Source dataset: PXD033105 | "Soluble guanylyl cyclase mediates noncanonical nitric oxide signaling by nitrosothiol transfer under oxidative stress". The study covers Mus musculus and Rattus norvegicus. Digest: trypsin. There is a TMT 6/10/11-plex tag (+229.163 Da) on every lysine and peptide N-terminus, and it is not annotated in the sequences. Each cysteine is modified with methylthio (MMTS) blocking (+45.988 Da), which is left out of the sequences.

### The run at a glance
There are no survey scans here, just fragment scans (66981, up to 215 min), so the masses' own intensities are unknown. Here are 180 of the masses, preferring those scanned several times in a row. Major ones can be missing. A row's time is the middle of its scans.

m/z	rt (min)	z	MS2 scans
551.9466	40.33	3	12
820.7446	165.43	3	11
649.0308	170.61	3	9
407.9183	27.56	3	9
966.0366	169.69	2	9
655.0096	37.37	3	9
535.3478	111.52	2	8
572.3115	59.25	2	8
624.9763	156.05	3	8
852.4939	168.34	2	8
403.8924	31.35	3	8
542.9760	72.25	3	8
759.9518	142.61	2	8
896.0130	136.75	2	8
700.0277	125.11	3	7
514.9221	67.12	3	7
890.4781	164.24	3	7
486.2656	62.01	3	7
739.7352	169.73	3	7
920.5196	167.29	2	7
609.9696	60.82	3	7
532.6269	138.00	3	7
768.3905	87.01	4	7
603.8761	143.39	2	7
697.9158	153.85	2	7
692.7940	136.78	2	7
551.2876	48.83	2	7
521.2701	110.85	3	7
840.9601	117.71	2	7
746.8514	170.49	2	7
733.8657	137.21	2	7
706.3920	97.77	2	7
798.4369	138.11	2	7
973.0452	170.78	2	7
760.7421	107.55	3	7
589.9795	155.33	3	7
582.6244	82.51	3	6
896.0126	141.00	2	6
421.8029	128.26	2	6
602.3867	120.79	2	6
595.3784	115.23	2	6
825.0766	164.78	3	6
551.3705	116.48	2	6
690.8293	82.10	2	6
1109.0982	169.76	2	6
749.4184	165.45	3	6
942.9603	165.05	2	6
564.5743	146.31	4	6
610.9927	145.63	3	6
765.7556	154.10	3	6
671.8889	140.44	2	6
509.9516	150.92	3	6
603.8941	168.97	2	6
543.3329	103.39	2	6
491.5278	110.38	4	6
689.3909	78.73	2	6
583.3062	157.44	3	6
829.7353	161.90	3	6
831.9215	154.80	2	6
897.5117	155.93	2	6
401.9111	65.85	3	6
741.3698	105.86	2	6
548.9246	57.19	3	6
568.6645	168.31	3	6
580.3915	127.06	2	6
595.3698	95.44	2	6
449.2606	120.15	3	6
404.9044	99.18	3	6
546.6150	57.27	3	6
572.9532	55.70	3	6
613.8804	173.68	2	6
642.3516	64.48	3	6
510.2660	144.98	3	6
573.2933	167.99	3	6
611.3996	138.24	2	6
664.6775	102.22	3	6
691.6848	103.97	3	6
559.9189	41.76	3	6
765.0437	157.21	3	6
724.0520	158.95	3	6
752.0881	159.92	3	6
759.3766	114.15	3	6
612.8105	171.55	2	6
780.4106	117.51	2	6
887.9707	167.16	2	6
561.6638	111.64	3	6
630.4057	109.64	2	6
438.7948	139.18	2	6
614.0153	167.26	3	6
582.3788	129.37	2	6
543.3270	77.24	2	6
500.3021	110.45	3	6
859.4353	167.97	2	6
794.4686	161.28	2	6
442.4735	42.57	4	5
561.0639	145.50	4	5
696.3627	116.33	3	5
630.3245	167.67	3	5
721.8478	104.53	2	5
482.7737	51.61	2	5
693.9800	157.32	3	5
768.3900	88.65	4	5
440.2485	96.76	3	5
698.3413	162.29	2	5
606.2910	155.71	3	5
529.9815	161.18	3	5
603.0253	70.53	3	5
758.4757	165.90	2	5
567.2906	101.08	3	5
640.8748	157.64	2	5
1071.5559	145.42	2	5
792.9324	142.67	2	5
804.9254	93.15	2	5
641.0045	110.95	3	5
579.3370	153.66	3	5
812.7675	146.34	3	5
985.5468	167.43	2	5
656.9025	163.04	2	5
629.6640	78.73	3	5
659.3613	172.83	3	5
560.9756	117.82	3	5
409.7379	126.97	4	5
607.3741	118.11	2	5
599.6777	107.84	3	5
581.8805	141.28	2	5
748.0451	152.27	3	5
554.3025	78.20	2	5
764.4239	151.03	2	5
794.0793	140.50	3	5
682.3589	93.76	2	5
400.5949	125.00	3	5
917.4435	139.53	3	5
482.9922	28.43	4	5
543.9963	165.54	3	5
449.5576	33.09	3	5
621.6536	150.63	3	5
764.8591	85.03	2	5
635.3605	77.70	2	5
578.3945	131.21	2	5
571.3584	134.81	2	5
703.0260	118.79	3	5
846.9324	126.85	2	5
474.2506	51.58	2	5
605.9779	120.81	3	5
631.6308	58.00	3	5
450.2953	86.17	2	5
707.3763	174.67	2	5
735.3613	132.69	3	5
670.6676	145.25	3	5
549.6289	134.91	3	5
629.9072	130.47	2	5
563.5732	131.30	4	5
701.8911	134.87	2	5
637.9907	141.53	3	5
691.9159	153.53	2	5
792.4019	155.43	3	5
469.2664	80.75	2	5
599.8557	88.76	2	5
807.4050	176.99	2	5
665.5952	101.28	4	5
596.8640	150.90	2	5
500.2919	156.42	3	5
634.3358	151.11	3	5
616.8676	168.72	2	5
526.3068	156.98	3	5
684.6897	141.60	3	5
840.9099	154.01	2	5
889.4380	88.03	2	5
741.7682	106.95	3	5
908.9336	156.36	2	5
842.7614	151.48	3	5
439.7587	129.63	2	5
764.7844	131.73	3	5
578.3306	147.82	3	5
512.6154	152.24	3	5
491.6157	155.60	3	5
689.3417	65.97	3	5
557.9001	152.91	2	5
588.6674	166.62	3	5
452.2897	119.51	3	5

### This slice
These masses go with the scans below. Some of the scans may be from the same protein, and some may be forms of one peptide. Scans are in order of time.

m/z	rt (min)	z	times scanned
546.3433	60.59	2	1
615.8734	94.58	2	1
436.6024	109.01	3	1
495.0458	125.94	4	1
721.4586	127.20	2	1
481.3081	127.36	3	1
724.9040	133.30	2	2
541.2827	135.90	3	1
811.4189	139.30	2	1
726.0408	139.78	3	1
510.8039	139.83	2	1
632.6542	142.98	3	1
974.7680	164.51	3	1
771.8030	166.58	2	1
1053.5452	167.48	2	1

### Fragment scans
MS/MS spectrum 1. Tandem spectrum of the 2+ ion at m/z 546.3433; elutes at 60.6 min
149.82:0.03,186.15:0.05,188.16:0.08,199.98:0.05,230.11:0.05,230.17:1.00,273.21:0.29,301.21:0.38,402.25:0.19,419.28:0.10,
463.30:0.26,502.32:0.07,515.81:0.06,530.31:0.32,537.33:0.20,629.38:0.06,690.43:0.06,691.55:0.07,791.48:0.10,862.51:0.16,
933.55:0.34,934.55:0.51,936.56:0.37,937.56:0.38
Proposed sequence: ATAGVSK 0.98
Peaks accounted for:
149.82:0.03 ?,186.15:0.05 ?,188.16:0.08 ?,199.98:0.05 ?,230.11:0.05 TAG internal,230.17:1.00 tag ion,273.21:0.29 a1,301.21:0.38 b1,402.25:0.19 b2,419.28:0.10 ?,
463.30:0.26 y2,502.32:0.07 a4,515.81:0.06 ?,530.31:0.32 b4,537.33:0.20 prec-H2O 2+,629.38:0.06 b5,690.43:0.06 y5,691.55:0.07 ?,791.48:0.10 y6,862.51:0.16 ?,
933.55:0.34 ?,934.55:0.51 ?,936.56:0.37 ?,937.56:0.38 ?

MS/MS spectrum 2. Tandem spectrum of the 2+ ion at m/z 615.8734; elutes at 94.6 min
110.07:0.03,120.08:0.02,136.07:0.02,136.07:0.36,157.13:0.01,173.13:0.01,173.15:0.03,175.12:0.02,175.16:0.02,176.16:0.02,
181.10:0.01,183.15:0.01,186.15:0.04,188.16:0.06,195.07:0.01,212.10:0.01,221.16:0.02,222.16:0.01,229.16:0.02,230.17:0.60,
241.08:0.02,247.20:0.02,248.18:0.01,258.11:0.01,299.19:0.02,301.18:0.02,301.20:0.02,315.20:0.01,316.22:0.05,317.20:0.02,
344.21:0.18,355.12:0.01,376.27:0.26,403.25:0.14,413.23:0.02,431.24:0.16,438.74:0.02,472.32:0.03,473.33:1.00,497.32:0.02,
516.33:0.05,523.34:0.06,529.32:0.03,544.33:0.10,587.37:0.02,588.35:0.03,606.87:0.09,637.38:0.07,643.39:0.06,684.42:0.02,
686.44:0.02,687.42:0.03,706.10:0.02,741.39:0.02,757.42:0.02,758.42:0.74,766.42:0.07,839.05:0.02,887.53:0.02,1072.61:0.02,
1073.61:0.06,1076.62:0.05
Proposed sequence: NSIVDPK 0.99
Peaks accounted for:
110.07:0.03 ?,120.08:0.02 ?,136.07:0.02 ?,136.07:0.36 ?,157.13:0.01 ?,173.13:0.01 ?,173.15:0.03 ?,175.12:0.02 ?,175.16:0.02 ?,176.16:0.02 ?,
181.10:0.01 ?,183.15:0.01 ?,186.15:0.04 ?,188.16:0.06 ?,195.07:0.01 ?,212.10:0.01 ?,221.16:0.02 ?,222.16:0.01 ?,229.16:0.02 ?,230.17:0.60 tag ion,
241.08:0.02 ?,247.20:0.02 ?,248.18:0.01 ?,258.11:0.01 ?,299.19:0.02 ?,301.18:0.02 ?,301.20:0.02 ?,315.20:0.01 ?,316.22:0.05 a1,317.20:0.02 ?,
344.21:0.18 b1,355.12:0.01 ?,376.27:0.26 y1,403.25:0.14 a2,413.23:0.02 b2-H2O,431.24:0.16 b2,438.74:0.02 ?,472.32:0.03 ?,473.33:1.00 y2,497.32:0.02 ?,
516.33:0.05 a3,523.34:0.06 ?,529.32:0.03 ?,544.33:0.10 b3,587.37:0.02 ?,588.35:0.03 y3,606.87:0.09 prec-H2O 2+,637.38:0.07 ?,643.39:0.06 b4,684.42:0.02 ?,
686.44:0.02 ?,687.42:0.03 y4,706.10:0.02 ?,741.39:0.02 b5-NH3,757.42:0.02 ?,758.42:0.74 b5,766.42:0.07 ?,839.05:0.02 ?,887.53:0.02 y6,1072.61:0.02 ?,
1073.61:0.06 ?,1076.62:0.05 ?

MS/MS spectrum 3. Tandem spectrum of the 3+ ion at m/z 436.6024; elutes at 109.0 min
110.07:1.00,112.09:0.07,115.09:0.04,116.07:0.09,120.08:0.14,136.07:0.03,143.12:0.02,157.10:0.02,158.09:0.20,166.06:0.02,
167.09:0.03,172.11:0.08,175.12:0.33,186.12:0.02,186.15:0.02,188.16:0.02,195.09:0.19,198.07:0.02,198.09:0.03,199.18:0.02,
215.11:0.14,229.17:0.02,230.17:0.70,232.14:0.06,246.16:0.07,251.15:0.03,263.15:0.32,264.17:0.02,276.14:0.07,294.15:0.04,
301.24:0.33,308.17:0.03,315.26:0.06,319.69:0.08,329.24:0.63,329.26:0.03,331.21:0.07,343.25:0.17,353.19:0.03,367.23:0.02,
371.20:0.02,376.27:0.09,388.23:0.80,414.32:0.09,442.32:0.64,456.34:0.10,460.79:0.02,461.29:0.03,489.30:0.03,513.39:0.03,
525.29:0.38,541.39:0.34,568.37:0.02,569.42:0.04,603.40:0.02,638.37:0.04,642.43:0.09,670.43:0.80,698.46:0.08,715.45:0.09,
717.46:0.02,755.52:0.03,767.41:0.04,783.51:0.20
Proposed sequence: VIVEIHGVGR 0.99
Peaks accounted for:
110.07:1.00 imm(H),112.09:0.07 imm(R-NH3),115.09:0.04 ?,116.07:0.09 ?,120.08:0.14 ?,136.07:0.03 ?,143.12:0.02 ?,157.10:0.02 GV internal,158.09:0.20 y1-NH3,166.06:0.02 ?,
167.09:0.03 HG-CO internal,172.11:0.08 ?,175.12:0.33 y1,186.12:0.02 ?,186.15:0.02 ?,188.16:0.02 ?,195.09:0.19 HG internal,198.07:0.02 ?,198.09:0.03 ?,199.18:0.02 ?,
215.11:0.14 y2-NH3,229.17:0.02 ?,230.17:0.70 tag ion,232.14:0.06 y2,246.16:0.07 ?,251.15:0.03 IH internal,263.15:0.32 y5 2+,264.17:0.02 ?,276.14:0.07 ?,294.15:0.04 HGV internal,
301.24:0.33 a1,308.17:0.03 IHG internal,315.26:0.06 ?,319.69:0.08 y6 2+,329.24:0.63 b1,329.26:0.03 ?,331.21:0.07 y3,343.25:0.17 ?,353.19:0.03 ?,367.23:0.02 ?,
371.20:0.02 y4-NH3,376.27:0.09 ?,388.23:0.80 y4,414.32:0.09 a2,442.32:0.64 b2,456.34:0.10 ?,460.79:0.02 b6 2+,461.29:0.03 ?,489.30:0.03 b7 2+,513.39:0.03 a3,
525.29:0.38 y5,541.39:0.34 b3,568.37:0.02 ?,569.42:0.04 ?,603.40:0.02 ?,638.37:0.04 y6,642.43:0.09 a4,670.43:0.80 b4,698.46:0.08 ?,715.45:0.09 ?,
717.46:0.02 ?,755.52:0.03 a5,767.41:0.04 y7,783.51:0.20 b5

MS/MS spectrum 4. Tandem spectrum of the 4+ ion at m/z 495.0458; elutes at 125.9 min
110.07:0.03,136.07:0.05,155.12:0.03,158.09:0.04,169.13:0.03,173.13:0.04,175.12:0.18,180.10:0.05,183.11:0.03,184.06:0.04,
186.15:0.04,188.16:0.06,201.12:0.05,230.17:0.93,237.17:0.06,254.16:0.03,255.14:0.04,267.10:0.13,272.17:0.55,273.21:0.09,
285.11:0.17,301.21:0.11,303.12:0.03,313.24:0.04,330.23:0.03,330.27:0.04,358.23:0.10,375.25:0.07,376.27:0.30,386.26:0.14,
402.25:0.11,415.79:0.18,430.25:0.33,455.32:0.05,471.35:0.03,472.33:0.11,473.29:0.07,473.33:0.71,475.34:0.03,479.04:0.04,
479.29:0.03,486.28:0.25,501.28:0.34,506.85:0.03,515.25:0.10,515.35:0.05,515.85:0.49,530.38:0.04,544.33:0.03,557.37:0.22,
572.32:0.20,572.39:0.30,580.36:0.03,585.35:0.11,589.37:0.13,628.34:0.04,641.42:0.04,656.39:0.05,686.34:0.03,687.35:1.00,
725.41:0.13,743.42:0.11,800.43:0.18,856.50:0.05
Proposed sequence: AEAADLM(ox)SLKPK 0.99
Peaks accounted for:
110.07:0.03 ?,136.07:0.05 ?,155.12:0.03 ?,158.09:0.04 ?,169.13:0.03 ?,173.13:0.04 SL-CO internal,175.12:0.18 ?,180.10:0.05 ?,183.11:0.03 SL-H2O internal,184.06:0.04 ?,
186.15:0.04 ?,188.16:0.06 ?,201.12:0.05 SL internal,230.17:0.93 tag ion,237.17:0.06 y2 2+,254.16:0.03 ?,255.14:0.04 ?,267.10:0.13 ?,272.17:0.55 ?,273.21:0.09 a1,
285.11:0.17 ?,301.21:0.11 b1,303.12:0.03 ?,313.24:0.04 ?,330.23:0.03 ?,330.27:0.04 ?,358.23:0.10 ?,375.25:0.07 ?,376.27:0.30 y1,386.26:0.14 ?,
402.25:0.11 a2,415.79:0.18 y3 2+,430.25:0.33 b2,455.32:0.05 y2-H2O,471.35:0.03 LK internal,472.33:0.11 y4 2+,473.29:0.07 a3,473.33:0.71 y2,475.34:0.03 ?,479.04:0.04 prec-CH4SO 4+,
479.29:0.03 prec-CH4SO 4+ isotope,486.28:0.25 ?,501.28:0.34 b3,506.85:0.03 y5-H2O 2+,515.25:0.10 ?,515.35:0.05 ?,515.85:0.49 y5 2+,530.38:0.04 ?,544.33:0.03 a4,557.37:0.22 y6-CH4SO 2+,
572.32:0.20 b4,572.39:0.30 ?,580.36:0.03 y6-H2O 2+,585.35:0.11 ?,589.37:0.13 y6 2+,628.34:0.04 ?,641.42:0.04 ?,656.39:0.05 ?,686.34:0.03 ?,687.35:1.00 b5,
725.41:0.13 ?,743.42:0.11 ?,800.43:0.18 b6,856.50:0.05 ?

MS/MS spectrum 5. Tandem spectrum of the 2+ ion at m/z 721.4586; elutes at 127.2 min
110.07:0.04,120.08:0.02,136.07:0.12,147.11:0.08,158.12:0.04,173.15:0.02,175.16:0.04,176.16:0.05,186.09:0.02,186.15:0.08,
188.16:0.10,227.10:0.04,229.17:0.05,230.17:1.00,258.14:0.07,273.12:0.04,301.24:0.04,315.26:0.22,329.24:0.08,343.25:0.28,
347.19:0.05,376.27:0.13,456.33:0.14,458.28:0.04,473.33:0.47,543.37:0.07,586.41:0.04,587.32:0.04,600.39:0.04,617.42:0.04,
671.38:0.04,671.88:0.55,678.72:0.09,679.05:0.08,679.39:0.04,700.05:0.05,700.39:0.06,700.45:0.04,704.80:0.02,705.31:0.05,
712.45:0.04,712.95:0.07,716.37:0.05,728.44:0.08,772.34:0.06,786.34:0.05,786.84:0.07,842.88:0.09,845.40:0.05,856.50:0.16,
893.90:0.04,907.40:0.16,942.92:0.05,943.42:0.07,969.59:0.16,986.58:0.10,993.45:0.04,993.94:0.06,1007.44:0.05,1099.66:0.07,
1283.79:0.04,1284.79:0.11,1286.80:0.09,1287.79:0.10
Proposed sequence: IISGQQLPK 0.99
Peaks accounted for:
110.07:0.04 ?,120.08:0.02 ?,136.07:0.12 ?,147.11:0.08 ?,158.12:0.04 ?,173.15:0.02 ?,175.16:0.04 ?,176.16:0.05 ?,186.09:0.02 ?,186.15:0.08 ?,
188.16:0.10 ?,227.10:0.04 ?,229.17:0.05 ?,230.17:1.00 tag ion,258.14:0.07 ISG internal,273.12:0.04 SGQ internal,301.24:0.04 ?,315.26:0.22 a1,329.24:0.08 ?,343.25:0.28 b1,
347.19:0.05 ?,376.27:0.13 y1,456.33:0.14 b2,458.28:0.04 ?,473.33:0.47 y2,543.37:0.07 b3,586.41:0.04 y3,587.32:0.04 ?,600.39:0.04 b4,617.42:0.04 ?,
671.38:0.04 ?,671.88:0.55 ?,678.72:0.09 ?,679.05:0.08 ?,679.39:0.04 ?,700.05:0.05 ?,700.39:0.06 ?,700.45:0.04 a5,704.80:0.02 ?,705.31:0.05 ?,
712.45:0.04 prec-H2O 2+,712.95:0.07 prec-NH3 2+,716.37:0.05 ?,728.44:0.08 b5,772.34:0.06 ?,786.34:0.05 ?,786.84:0.07 ?,842.88:0.09 ?,845.40:0.05 ?,856.50:0.16 b6,
893.90:0.04 ?,907.40:0.16 ?,942.92:0.05 ?,943.42:0.07 ?,969.59:0.16 b7,986.58:0.10 y7,993.45:0.04 ?,993.94:0.06 ?,1007.44:0.05 ?,1099.66:0.07 y8,
1283.79:0.04 ?,1284.79:0.11 ?,1286.80:0.09 ?,1287.79:0.10 ?

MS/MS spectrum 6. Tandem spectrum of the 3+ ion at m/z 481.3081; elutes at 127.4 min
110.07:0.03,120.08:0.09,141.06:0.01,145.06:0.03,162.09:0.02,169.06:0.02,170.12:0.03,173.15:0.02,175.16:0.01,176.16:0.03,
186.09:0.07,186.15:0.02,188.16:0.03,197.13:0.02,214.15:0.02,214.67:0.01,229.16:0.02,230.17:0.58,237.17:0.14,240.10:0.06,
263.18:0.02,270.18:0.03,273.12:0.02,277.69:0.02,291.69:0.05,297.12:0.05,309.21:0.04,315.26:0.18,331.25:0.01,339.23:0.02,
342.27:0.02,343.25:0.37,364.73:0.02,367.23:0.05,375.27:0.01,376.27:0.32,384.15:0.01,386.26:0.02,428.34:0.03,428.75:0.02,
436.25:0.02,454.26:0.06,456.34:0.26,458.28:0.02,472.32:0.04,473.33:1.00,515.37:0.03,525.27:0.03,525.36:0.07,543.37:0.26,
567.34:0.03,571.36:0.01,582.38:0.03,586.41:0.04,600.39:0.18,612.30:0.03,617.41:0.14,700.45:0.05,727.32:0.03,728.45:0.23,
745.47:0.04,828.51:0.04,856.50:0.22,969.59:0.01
Same neutral mass as scan 5, in a different charge state and at about the same time. The peaks in common include that scan's b3, b4, b5, b6, b7, y1, y2 and y3.
Proposed sequence: IISGQQLPK 0.99
Peaks accounted for:
110.07:0.03 ?,120.08:0.09 ?,141.06:0.01 ?,145.06:0.03 SG internal,162.09:0.02 ?,169.06:0.02 ?,170.12:0.03 ?,173.15:0.02 ?,175.16:0.01 ?,176.16:0.03 ?,
186.09:0.07 GQ internal,186.15:0.02 ?,188.16:0.03 ?,197.13:0.02 ?,214.15:0.02 ?,214.67:0.01 ?,229.16:0.02 ?,230.17:0.58 tag ion,237.17:0.14 y2 2+,240.10:0.06 ?,
263.18:0.02 ?,270.18:0.03 ?,273.12:0.02 SGQ internal,277.69:0.02 ?,291.69:0.05 ?,297.12:0.05 ?,309.21:0.04 ?,315.26:0.18 a1,331.25:0.01 ?,339.23:0.02 ?,
342.27:0.02 ?,343.25:0.37 b1,364.73:0.02 ?,367.23:0.05 y8 3+,375.27:0.01 ?,376.27:0.32 y1,384.15:0.01 ?,386.26:0.02 ?,428.34:0.03 a2,428.75:0.02 ?,
436.25:0.02 ?,454.26:0.06 ?,456.34:0.26 b2,458.28:0.02 ?,472.32:0.04 ?,473.33:1.00 y2,515.37:0.03 a3,525.27:0.03 ?,525.36:0.07 b3-H2O,543.37:0.26 b3,
567.34:0.03 ?,571.36:0.01 ?,582.38:0.03 b4-H2O,586.41:0.04 y3,600.39:0.18 b4,612.30:0.03 ?,617.41:0.14 ?,700.45:0.05 a5,727.32:0.03 ?,728.45:0.23 b5,
745.47:0.04 ?,828.51:0.04 a6,856.50:0.22 b6,969.59:0.01 b7

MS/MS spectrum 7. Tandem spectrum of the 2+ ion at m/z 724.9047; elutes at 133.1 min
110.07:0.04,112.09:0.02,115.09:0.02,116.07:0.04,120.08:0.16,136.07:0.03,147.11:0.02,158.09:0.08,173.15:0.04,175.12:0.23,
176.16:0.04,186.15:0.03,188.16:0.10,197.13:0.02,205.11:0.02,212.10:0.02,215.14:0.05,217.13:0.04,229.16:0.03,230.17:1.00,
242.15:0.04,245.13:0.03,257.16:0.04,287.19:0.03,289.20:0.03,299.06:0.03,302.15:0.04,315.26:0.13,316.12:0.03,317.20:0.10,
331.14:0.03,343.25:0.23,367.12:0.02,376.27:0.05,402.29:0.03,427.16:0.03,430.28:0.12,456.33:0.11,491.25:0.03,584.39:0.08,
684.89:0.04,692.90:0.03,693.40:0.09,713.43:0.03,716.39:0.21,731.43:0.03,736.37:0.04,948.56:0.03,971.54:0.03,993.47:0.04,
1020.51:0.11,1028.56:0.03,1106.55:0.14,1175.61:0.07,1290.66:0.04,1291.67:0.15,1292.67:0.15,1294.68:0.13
Proposed sequence: LLQESGNGFVR 0.99
Peaks accounted for:
110.07:0.04 ?,112.09:0.02 imm(R-NH3),115.09:0.02 ?,116.07:0.04 ?,120.08:0.16 imm(F),136.07:0.03 ?,147.11:0.02 ?,158.09:0.08 y1-NH3,173.15:0.04 ?,175.12:0.23 y1,
176.16:0.04 ?,186.15:0.03 ?,188.16:0.10 ?,197.13:0.02 ?,205.11:0.02 ?,212.10:0.02 ?,215.14:0.05 ?,217.13:0.04 ?,229.16:0.03 ?,230.17:1.00 tag ion,
242.15:0.04 ?,245.13:0.03 ?,257.16:0.04 y2-NH3,287.19:0.03 ?,289.20:0.03 ?,299.06:0.03 ?,302.15:0.04 ?,315.26:0.13 a1,316.12:0.03 SGNG internal,317.20:0.10 ?,
331.14:0.03 ?,343.25:0.23 b1,367.12:0.02 ?,376.27:0.05 ?,402.29:0.03 ?,427.16:0.03 ?,430.28:0.12 ?,456.33:0.11 b2,491.25:0.03 ?,584.39:0.08 b3,
684.89:0.04 ?,692.90:0.03 ?,693.40:0.09 ?,713.43:0.03 b4,716.39:0.21 prec-NH3 2+,731.43:0.03 ?,736.37:0.04 y7,948.56:0.03 ?,971.54:0.03 b7,993.47:0.04 y9,
1020.51:0.11 ?,1028.56:0.03 b8,1106.55:0.14 y10,1175.61:0.07 b9,1290.66:0.04 ?,1291.67:0.15 ?,1292.67:0.15 ?,1294.68:0.13 ?

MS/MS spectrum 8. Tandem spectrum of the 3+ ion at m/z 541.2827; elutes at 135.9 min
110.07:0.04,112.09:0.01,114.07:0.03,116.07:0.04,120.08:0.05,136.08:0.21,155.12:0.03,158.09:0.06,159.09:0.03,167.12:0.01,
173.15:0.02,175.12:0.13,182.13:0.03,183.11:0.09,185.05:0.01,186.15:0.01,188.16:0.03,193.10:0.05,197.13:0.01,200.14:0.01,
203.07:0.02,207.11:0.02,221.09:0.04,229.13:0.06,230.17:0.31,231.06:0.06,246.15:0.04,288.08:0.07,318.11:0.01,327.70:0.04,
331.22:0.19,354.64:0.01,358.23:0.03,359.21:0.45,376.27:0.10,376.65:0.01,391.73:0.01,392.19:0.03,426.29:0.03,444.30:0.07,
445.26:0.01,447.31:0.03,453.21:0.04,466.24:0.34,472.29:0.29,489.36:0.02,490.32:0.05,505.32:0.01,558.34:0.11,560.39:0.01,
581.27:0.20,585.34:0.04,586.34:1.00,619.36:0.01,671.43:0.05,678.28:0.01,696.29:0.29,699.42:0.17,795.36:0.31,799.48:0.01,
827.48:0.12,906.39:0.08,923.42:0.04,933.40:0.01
Proposed sequence: ELNIQVDDGYAR 0.99
Peaks accounted for:
110.07:0.04 ?,112.09:0.01 imm(R-NH3),114.07:0.03 ?,116.07:0.04 ?,120.08:0.05 ?,136.08:0.21 imm(Y),155.12:0.03 ?,158.09:0.06 y1-NH3,159.09:0.03 ?,167.12:0.01 ?,
173.15:0.02 ?,175.12:0.13 y1,182.13:0.03 ?,183.11:0.09 ?,185.05:0.01 ?,186.15:0.01 ?,188.16:0.03 ?,193.10:0.05 GY-CO internal,197.13:0.01 ?,200.14:0.01 ?,
203.07:0.02 DD-CO internal,207.11:0.02 ?,221.09:0.04 GY internal,229.13:0.06 y2-NH3,230.17:0.31 tag ion,231.06:0.06 DD internal,246.15:0.04 y2,288.08:0.07 DDG internal,318.11:0.01 ?,327.70:0.04 ?,
331.22:0.19 a1,354.64:0.01 ?,358.23:0.03 ?,359.21:0.45 b1,376.27:0.10 ?,376.65:0.01 ?,391.73:0.01 ?,392.19:0.03 y3-NH3,426.29:0.03 ?,444.30:0.07 a2,
445.26:0.01 ?,447.31:0.03 ?,453.21:0.04 y8-H2O 2+,466.24:0.34 y4,472.29:0.29 b2,489.36:0.02 ?,490.32:0.05 ?,505.32:0.01 ?,558.34:0.11 a3,560.39:0.01 ?,
581.27:0.20 y5,585.34:0.04 ?,586.34:1.00 b3,619.36:0.01 ?,671.43:0.05 a4,678.28:0.01 y6-H2O,696.29:0.29 y6,699.42:0.17 b4,795.36:0.31 y7,799.48:0.01 a5,
827.48:0.12 b5,906.39:0.08 y8-NH3,923.42:0.04 y8,933.40:0.01 ?

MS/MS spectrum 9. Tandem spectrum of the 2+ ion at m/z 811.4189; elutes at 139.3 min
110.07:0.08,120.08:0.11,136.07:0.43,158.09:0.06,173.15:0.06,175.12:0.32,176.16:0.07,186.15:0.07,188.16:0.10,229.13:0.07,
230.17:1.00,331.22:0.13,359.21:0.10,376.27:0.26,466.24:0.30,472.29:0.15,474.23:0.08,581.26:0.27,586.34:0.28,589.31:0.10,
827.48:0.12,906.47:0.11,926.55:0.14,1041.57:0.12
The same neutral mass as scan 8, at another charge, but 3 min later. The peaks in common include scan 8's b1, b2, b3, b5, y1, y4 and y5.
Proposed sequence: ELNIQVDDGYAR 0.99
Peaks accounted for:
110.07:0.08 ?,120.08:0.11 ?,136.07:0.43 imm(Y),158.09:0.06 y1-NH3,173.15:0.06 ?,175.12:0.32 y1,176.16:0.07 ?,186.15:0.07 ?,188.16:0.10 ?,229.13:0.07 y2-NH3,
230.17:1.00 tag ion,331.22:0.13 a1,359.21:0.10 b1,376.27:0.26 ?,466.24:0.30 y4,472.29:0.15 b2,474.23:0.08 ?,581.26:0.27 y5,586.34:0.28 b3,589.31:0.10 ?,
827.48:0.12 b5,906.47:0.11 ?,926.55:0.14 b6,1041.57:0.12 b7

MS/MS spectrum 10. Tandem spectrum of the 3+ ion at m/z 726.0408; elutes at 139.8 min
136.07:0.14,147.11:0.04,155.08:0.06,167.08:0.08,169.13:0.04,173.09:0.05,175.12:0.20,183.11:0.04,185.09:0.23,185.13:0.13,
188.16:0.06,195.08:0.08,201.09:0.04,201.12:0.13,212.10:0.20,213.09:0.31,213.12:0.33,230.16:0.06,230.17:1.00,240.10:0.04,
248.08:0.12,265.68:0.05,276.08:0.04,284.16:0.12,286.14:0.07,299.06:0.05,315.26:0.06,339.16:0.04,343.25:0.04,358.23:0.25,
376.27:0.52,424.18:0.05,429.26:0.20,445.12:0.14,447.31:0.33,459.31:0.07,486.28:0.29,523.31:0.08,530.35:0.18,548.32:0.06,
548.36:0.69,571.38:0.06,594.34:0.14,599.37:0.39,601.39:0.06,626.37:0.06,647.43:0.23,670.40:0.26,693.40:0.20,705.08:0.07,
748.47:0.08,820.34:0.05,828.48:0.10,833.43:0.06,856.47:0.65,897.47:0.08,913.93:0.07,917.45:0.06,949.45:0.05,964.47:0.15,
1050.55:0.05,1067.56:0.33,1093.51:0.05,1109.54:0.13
Proposed sequence: QAGLAGEPNPDCTVTAK 0.99
Peaks accounted for:
136.07:0.14 ?,147.11:0.04 ?,155.08:0.06 TA-H2O internal,167.08:0.08 ?,169.13:0.04 ?,173.09:0.05 TA internal,175.12:0.20 ?,183.11:0.04 TV-H2O internal,185.09:0.23 PD-CO internal,185.13:0.13 LA internal,
188.16:0.06 ?,195.08:0.08 ?,201.09:0.04 ?,201.12:0.13 TV internal,212.10:0.20 PN internal,213.09:0.31 PD internal,213.12:0.33 ?,230.16:0.06 ?,230.17:1.00 tag ion,240.10:0.04 ?,
248.08:0.12 ?,265.68:0.05 y3-H2O 2+,276.08:0.04 ?,284.16:0.12 ?,286.14:0.07 ?,299.06:0.05 ?,315.26:0.06 ?,339.16:0.04 ?,343.25:0.04 ?,358.23:0.25 b1,
376.27:0.52 y1,424.18:0.05 PNPD internal,429.26:0.20 b2,445.12:0.14 ?,447.31:0.33 y2,459.31:0.07 ?,486.28:0.29 b3,523.31:0.08 ?,530.35:0.18 y3-H2O,548.32:0.06 ?,
548.36:0.69 y3,571.38:0.06 a4,594.34:0.14 ?,599.37:0.39 b4,601.39:0.06 ?,626.37:0.06 ?,647.43:0.23 y4,670.40:0.26 b5,693.40:0.20 ?,705.08:0.07 ?,
748.47:0.08 y5,820.34:0.05 ?,828.48:0.10 a7,833.43:0.06 ?,856.47:0.65 b7,897.47:0.08 y6,913.93:0.07 ?,917.45:0.06 ?,949.45:0.05 ?,964.47:0.15 ?,
1050.55:0.05 ?,1067.56:0.33 b9,1093.51:0.05 ?,1109.54:0.13 y8

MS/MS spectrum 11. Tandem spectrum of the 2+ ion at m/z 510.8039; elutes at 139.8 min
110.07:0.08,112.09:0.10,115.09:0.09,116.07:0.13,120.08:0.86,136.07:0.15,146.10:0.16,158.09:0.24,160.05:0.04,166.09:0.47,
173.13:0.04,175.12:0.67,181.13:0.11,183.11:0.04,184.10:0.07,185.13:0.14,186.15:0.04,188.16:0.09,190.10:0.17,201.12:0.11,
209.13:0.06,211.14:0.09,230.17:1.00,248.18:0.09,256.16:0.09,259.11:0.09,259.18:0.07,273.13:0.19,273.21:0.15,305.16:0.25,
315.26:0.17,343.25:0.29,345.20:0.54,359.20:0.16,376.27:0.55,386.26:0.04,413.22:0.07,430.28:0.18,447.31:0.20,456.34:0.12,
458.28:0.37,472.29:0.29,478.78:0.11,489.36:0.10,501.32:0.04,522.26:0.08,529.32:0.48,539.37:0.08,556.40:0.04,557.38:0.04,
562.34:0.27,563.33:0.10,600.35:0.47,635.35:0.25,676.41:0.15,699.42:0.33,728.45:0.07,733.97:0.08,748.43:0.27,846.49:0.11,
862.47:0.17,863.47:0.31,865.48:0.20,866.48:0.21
Proposed sequence: DIAAVFR 0.99
Peaks accounted for:
110.07:0.08 ?,112.09:0.10 imm(R-NH3),115.09:0.09 ?,116.07:0.13 ?,120.08:0.86 imm(F),136.07:0.15 ?,146.10:0.16 ?,158.09:0.24 y1-NH3,160.05:0.04 ?,166.09:0.47 ?,
173.13:0.04 ?,175.12:0.67 y1,181.13:0.11 ?,183.11:0.04 ?,184.10:0.07 ?,185.13:0.14 ?,186.15:0.04 ?,188.16:0.09 ?,190.10:0.17 ?,201.12:0.11 ?,
209.13:0.06 ?,211.14:0.09 ?,230.17:1.00 tag ion,248.18:0.09 ?,256.16:0.09 IAA internal,259.11:0.09 ?,259.18:0.07 ?,273.13:0.19 ?,273.21:0.15 ?,305.16:0.25 y2-NH3,
315.26:0.17 ?,343.25:0.29 ?,345.20:0.54 b1,359.20:0.16 ?,376.27:0.55 ?,386.26:0.04 ?,413.22:0.07 ?,430.28:0.18 a2,447.31:0.20 ?,456.34:0.12 ?,
458.28:0.37 b2,472.29:0.29 ?,478.78:0.11 ?,489.36:0.10 ?,501.32:0.04 a3,522.26:0.08 ?,529.32:0.48 b3,539.37:0.08 ?,556.40:0.04 ?,557.38:0.04 ?,
562.34:0.27 ?,563.33:0.10 y5,600.35:0.47 b4,635.35:0.25 ?,676.41:0.15 y6,699.42:0.33 b5,728.45:0.07 ?,733.97:0.08 ?,748.43:0.27 ?,846.49:0.11 b6,
862.47:0.17 ?,863.47:0.31 ?,865.48:0.20 ?,866.48:0.21 ?

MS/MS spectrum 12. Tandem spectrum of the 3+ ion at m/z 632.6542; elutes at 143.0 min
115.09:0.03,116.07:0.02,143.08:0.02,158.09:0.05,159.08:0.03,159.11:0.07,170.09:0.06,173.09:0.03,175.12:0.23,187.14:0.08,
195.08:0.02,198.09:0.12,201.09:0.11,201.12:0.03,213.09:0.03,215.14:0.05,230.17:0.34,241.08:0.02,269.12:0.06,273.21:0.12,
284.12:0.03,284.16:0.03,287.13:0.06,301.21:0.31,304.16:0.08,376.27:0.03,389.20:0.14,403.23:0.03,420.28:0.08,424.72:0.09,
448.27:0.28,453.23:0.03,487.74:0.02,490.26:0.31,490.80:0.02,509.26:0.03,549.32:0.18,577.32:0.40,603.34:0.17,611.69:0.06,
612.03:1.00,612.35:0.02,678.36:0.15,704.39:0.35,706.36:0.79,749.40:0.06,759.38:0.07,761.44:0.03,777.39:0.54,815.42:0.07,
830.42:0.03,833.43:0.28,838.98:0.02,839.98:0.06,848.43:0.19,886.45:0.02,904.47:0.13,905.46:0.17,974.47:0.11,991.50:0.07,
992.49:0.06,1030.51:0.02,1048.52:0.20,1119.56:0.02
Proposed sequence: AFEEAAGSAETLSVER 0.99
Peaks accounted for:
115.09:0.03 AA-CO internal,116.07:0.02 ?,143.08:0.02 AA internal,158.09:0.05 y1-NH3,159.08:0.03 SA internal,159.11:0.07 ?,170.09:0.06 ?,173.09:0.03 EA-CO internal,175.12:0.23 y1,187.14:0.08 TL-CO internal,
195.08:0.02 ?,198.09:0.12 ?,201.09:0.11 EA internal,201.12:0.03 LS internal,213.09:0.03 ?,215.14:0.05 TL internal,230.17:0.34 tag ion,241.08:0.02 ?,269.12:0.06 ?,273.21:0.12 a1,
284.12:0.03 ?,284.16:0.03 ?,287.13:0.06 y2-NH3,301.21:0.31 b1,304.16:0.08 y2,376.27:0.03 ?,389.20:0.14 ?,403.23:0.03 y3,420.28:0.08 a2,424.72:0.09 ?,
448.27:0.28 b2,453.23:0.03 ?,487.74:0.02 y9-NH3 2+,490.26:0.31 y4,490.80:0.02 ?,509.26:0.03 ?,549.32:0.18 a3,577.32:0.40 b3,603.34:0.17 y5,611.69:0.06 ?,
612.03:1.00 ?,612.35:0.02 ?,678.36:0.15 a4,704.39:0.35 y6,706.36:0.79 b4,749.40:0.06 a5,759.38:0.07 b5-H2O,761.44:0.03 ?,777.39:0.54 b5,815.42:0.07 y7-H2O,
830.42:0.03 b6-H2O,833.43:0.28 y7,838.98:0.02 ?,839.98:0.06 ?,848.43:0.19 b6,886.45:0.02 y8-H2O,904.47:0.13 y8,905.46:0.17 ?,974.47:0.11 b8-H2O,991.50:0.07 y9,
992.49:0.06 ?,1030.51:0.02 y10-H2O,1048.52:0.20 y10,1119.56:0.02 y11

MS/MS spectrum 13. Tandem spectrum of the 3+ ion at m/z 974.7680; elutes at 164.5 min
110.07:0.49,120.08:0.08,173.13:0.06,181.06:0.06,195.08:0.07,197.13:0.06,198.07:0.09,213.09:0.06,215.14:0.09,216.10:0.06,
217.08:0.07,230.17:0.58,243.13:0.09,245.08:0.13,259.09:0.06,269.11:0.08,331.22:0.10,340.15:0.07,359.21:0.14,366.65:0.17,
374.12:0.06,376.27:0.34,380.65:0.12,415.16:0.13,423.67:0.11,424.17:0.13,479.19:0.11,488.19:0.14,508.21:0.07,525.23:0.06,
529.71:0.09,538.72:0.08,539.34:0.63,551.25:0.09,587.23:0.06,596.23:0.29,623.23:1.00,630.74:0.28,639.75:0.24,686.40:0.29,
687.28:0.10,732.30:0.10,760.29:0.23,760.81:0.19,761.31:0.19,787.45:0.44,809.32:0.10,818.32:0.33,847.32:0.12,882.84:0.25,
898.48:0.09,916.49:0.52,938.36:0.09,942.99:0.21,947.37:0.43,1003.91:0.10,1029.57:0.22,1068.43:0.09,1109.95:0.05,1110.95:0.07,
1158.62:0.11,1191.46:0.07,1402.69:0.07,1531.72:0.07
Proposed sequence: ECDHSQTDSLEDEEIETFYK 0.99
Peaks accounted for:
110.07:0.49 imm(H),120.08:0.08 imm(F),173.13:0.06 ?,181.06:0.06 ?,195.08:0.07 ?,197.13:0.06 ?,198.07:0.09 ?,213.09:0.06 ?,215.14:0.09 LE-CO internal,216.10:0.06 SQ internal,
217.08:0.07 TD internal,230.17:0.58 tag ion,243.13:0.09 LE internal,245.08:0.13 ED internal,259.09:0.06 EE internal,269.11:0.08 ?,331.22:0.10 a1,340.15:0.07 ?,359.21:0.14 b1,366.65:0.17 ?,
374.12:0.06 EDE internal,376.27:0.34 y1,380.65:0.12 b4 2+,415.16:0.13 b5-H2O 2+,423.67:0.11 ?,424.17:0.13 b5 2+,479.19:0.11 b6-H2O 2+,488.19:0.14 b6 2+,508.21:0.07 b2,525.23:0.06 ?,
529.71:0.09 b7-H2O 2+,538.72:0.08 b7 2+,539.34:0.63 y2,551.25:0.09 ?,587.23:0.06 b8-H2O 2+,596.23:0.29 b8 2+,623.23:1.00 b3,630.74:0.28 b9-H2O 2+,639.75:0.24 b9 2+,686.40:0.29 y3,
687.28:0.10 b10-H2O 2+,732.30:0.10 a4,760.29:0.23 b4,760.81:0.19 b11 2+,761.31:0.19 b11 2+ isotope,787.45:0.44 y4,809.32:0.10 b12-H2O 2+,818.32:0.33 b12 2+,847.32:0.12 b5,882.84:0.25 b13 2+,
898.48:0.09 y5-H2O,916.49:0.52 y5,938.36:0.09 b14-H2O 2+,942.99:0.21 ?,947.37:0.43 b14 2+,1003.91:0.10 b15 2+,1029.57:0.22 y6,1068.43:0.09 b16 2+,1109.95:0.05 b17-H2O 2+,1110.95:0.07 ?,
1158.62:0.11 y7,1191.46:0.07 b8,1402.69:0.07 y9,1531.72:0.07 y10

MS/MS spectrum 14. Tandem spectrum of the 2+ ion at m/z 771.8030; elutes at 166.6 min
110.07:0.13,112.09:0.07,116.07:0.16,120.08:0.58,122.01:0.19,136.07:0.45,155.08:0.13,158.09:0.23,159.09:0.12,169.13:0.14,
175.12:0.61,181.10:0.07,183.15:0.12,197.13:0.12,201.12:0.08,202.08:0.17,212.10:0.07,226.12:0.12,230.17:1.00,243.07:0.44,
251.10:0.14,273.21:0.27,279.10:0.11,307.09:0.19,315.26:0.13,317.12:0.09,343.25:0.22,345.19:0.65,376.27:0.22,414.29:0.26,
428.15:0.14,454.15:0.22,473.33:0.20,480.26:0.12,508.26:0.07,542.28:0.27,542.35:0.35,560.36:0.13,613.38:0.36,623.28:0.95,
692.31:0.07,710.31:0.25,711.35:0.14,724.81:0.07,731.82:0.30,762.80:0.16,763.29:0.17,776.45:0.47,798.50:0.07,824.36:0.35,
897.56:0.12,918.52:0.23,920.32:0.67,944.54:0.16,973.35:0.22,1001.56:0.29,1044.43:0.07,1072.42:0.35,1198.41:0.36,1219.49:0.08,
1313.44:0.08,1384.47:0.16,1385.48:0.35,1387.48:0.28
Proposed sequence: DYDSNCVFCR 0.99
Peaks accounted for:
110.07:0.13 ?,112.09:0.07 imm(R-NH3),116.07:0.16 ?,120.08:0.58 imm(F),122.01:0.19 ?,136.07:0.45 imm(Y),155.08:0.13 ?,158.09:0.23 y1-NH3,159.09:0.12 ?,169.13:0.14 ?,
175.12:0.61 y1,181.10:0.07 ?,183.15:0.12 ?,197.13:0.12 ?,201.12:0.08 ?,202.08:0.17 SN internal,212.10:0.07 ?,226.12:0.12 ?,230.17:1.00 tag ion,243.07:0.44 ?,
251.10:0.14 YD-CO internal,273.21:0.27 ?,279.10:0.11 YD internal,307.09:0.19 y2-NH3,315.26:0.13 ?,317.12:0.09 ?,343.25:0.22 ?,345.19:0.65 b1,376.27:0.22 ?,414.29:0.26 ?,
428.15:0.14 ?,454.15:0.22 y3-NH3,473.33:0.20 ?,480.26:0.12 a2,508.26:0.07 b2,542.28:0.27 ?,542.35:0.35 ?,560.36:0.13 ?,613.38:0.36 ?,623.28:0.95 b3,
692.31:0.07 b4-H2O,710.31:0.25 b4,711.35:0.14 ?,724.81:0.07 ?,731.82:0.30 ?,762.80:0.16 prec-H2O 2+,763.29:0.17 prec-NH3 2+,776.45:0.47 ?,798.50:0.07 ?,824.36:0.35 b5,
897.56:0.12 ?,918.52:0.23 ?,920.32:0.67 y7,944.54:0.16 ?,973.35:0.22 b6,1001.56:0.29 ?,1044.43:0.07 a7,1072.42:0.35 b7,1198.41:0.36 y9,1219.49:0.08 b8,
1313.44:0.08 ?,1384.47:0.16 ?,1385.48:0.35 ?,1387.48:0.28 ?

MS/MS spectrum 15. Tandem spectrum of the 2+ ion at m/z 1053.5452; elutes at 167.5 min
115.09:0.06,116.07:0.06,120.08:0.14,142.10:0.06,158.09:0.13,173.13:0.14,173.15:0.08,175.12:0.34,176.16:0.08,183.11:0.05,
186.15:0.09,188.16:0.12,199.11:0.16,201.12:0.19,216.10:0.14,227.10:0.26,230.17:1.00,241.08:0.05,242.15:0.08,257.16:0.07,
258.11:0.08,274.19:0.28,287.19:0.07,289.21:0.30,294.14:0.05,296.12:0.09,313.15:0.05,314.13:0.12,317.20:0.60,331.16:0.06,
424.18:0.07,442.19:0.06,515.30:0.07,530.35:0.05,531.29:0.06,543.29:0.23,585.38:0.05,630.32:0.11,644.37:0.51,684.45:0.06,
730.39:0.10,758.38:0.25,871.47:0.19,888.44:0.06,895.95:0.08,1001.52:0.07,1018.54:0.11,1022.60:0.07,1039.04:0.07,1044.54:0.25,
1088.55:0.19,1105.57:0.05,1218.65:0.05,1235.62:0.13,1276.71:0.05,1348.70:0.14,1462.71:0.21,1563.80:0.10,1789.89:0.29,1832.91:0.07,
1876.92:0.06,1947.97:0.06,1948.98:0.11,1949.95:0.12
Proposed sequence: SPESQLFSIEDIQEVR 0.99
Peaks accounted for:
115.09:0.06 ?,116.07:0.06 ?,120.08:0.14 imm(F),142.10:0.06 ?,158.09:0.13 y1-NH3,173.13:0.14 SI-CO internal,173.15:0.08 ?,175.12:0.34 y1,176.16:0.08 ?,183.11:0.05 SI-H2O internal,
186.15:0.09 ?,188.16:0.12 ?,199.11:0.16 PE-CO internal,201.12:0.19 SI internal,216.10:0.14 SQ internal,227.10:0.26 PE internal,230.17:1.00 tag ion,241.08:0.05 ?,242.15:0.08 QL internal,257.16:0.07 y2-NH3,
258.11:0.08 QE internal,274.19:0.28 y2,287.19:0.07 ?,289.21:0.30 a1,294.14:0.05 ?,296.12:0.09 PES-H2O internal,313.15:0.05 ?,314.13:0.12 PES internal,317.20:0.60 b1,331.16:0.06 ?,
424.18:0.07 ?,442.19:0.06 PESQ internal,515.30:0.07 a3,530.35:0.05 ?,531.29:0.06 y4,543.29:0.23 b3,585.38:0.05 ?,630.32:0.11 b4,644.37:0.51 y5,684.45:0.06 ?,
730.39:0.10 a5,758.38:0.25 b5,871.47:0.19 b6,888.44:0.06 y7,895.95:0.08 ?,1001.52:0.07 y8,1018.54:0.11 b7,1022.60:0.07 ?,1039.04:0.07 ?,1044.54:0.25 prec-H2O 2+,
1088.55:0.19 y9,1105.57:0.05 b8,1218.65:0.05 b9,1235.62:0.13 y10,1276.71:0.05 ?,1348.70:0.14 y11,1462.71:0.21 b11,1563.80:0.10 y13,1789.89:0.29 y15,1832.91:0.07 b14,
1876.92:0.06 ?,1947.97:0.06 ?,1948.98:0.11 ?,1949.95:0.12 ?

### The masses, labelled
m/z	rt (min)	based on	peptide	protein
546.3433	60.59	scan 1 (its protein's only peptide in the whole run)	ATAGVSK	Ovgp1 (rests on one peptide)
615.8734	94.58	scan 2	NSIVDPK	Plcd1
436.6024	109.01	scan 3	VIVEIHGVGR	Plcd1
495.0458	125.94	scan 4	AEAADLM(ox)SLKPK	Prxl2a
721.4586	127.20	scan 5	IISGQQLPK	Plcd1 (or a close relative)
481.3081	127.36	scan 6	IISGQQLPK	Plcd1 (or a close relative)
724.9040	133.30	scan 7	LLQESGNGFVR	Plcd1
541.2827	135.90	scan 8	ELNIQVDDGYAR	Plcd1
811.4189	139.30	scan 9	ELNIQVDDGYAR	Plcd1
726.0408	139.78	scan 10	QAGLAGEPNPDCTVTAK	Hint3
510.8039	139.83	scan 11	DIAAVFR	Mrpl10
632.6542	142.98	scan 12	AFEEAAGSAETLSVER	Plcd1
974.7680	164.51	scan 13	ECDHSQTDSLEDEEIETFYK	Plcd1
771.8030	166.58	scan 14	DYDSNCVFCR	Hint3
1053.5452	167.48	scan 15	SPESQLFSIEDIQEVR	Plcd1

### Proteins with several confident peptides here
- Scans 2, 3, 5, 6, 7, 8, 9, 12, 13 and 15: 8 peptides of 1-phosphatidylinositol 4,5-bisphosphate phosphodiesterase delta-1 (Plcd1, P10688, Rattus norvegicus). These scans cover residues 61-76, 171-182, 187-206, 217-232, 531-541, 635-643 and 649-665 of its 756 residues. 1 of the peptides could also come from a close relative.
- Scans 10 and 14: 2 peptides of Adenosine 5'-monophosphoramidase HINT3 (Hint3, Q8K3P7, Rattus norvegicus). These scans cover residues 5-21 and 36-45 of its 175 residues.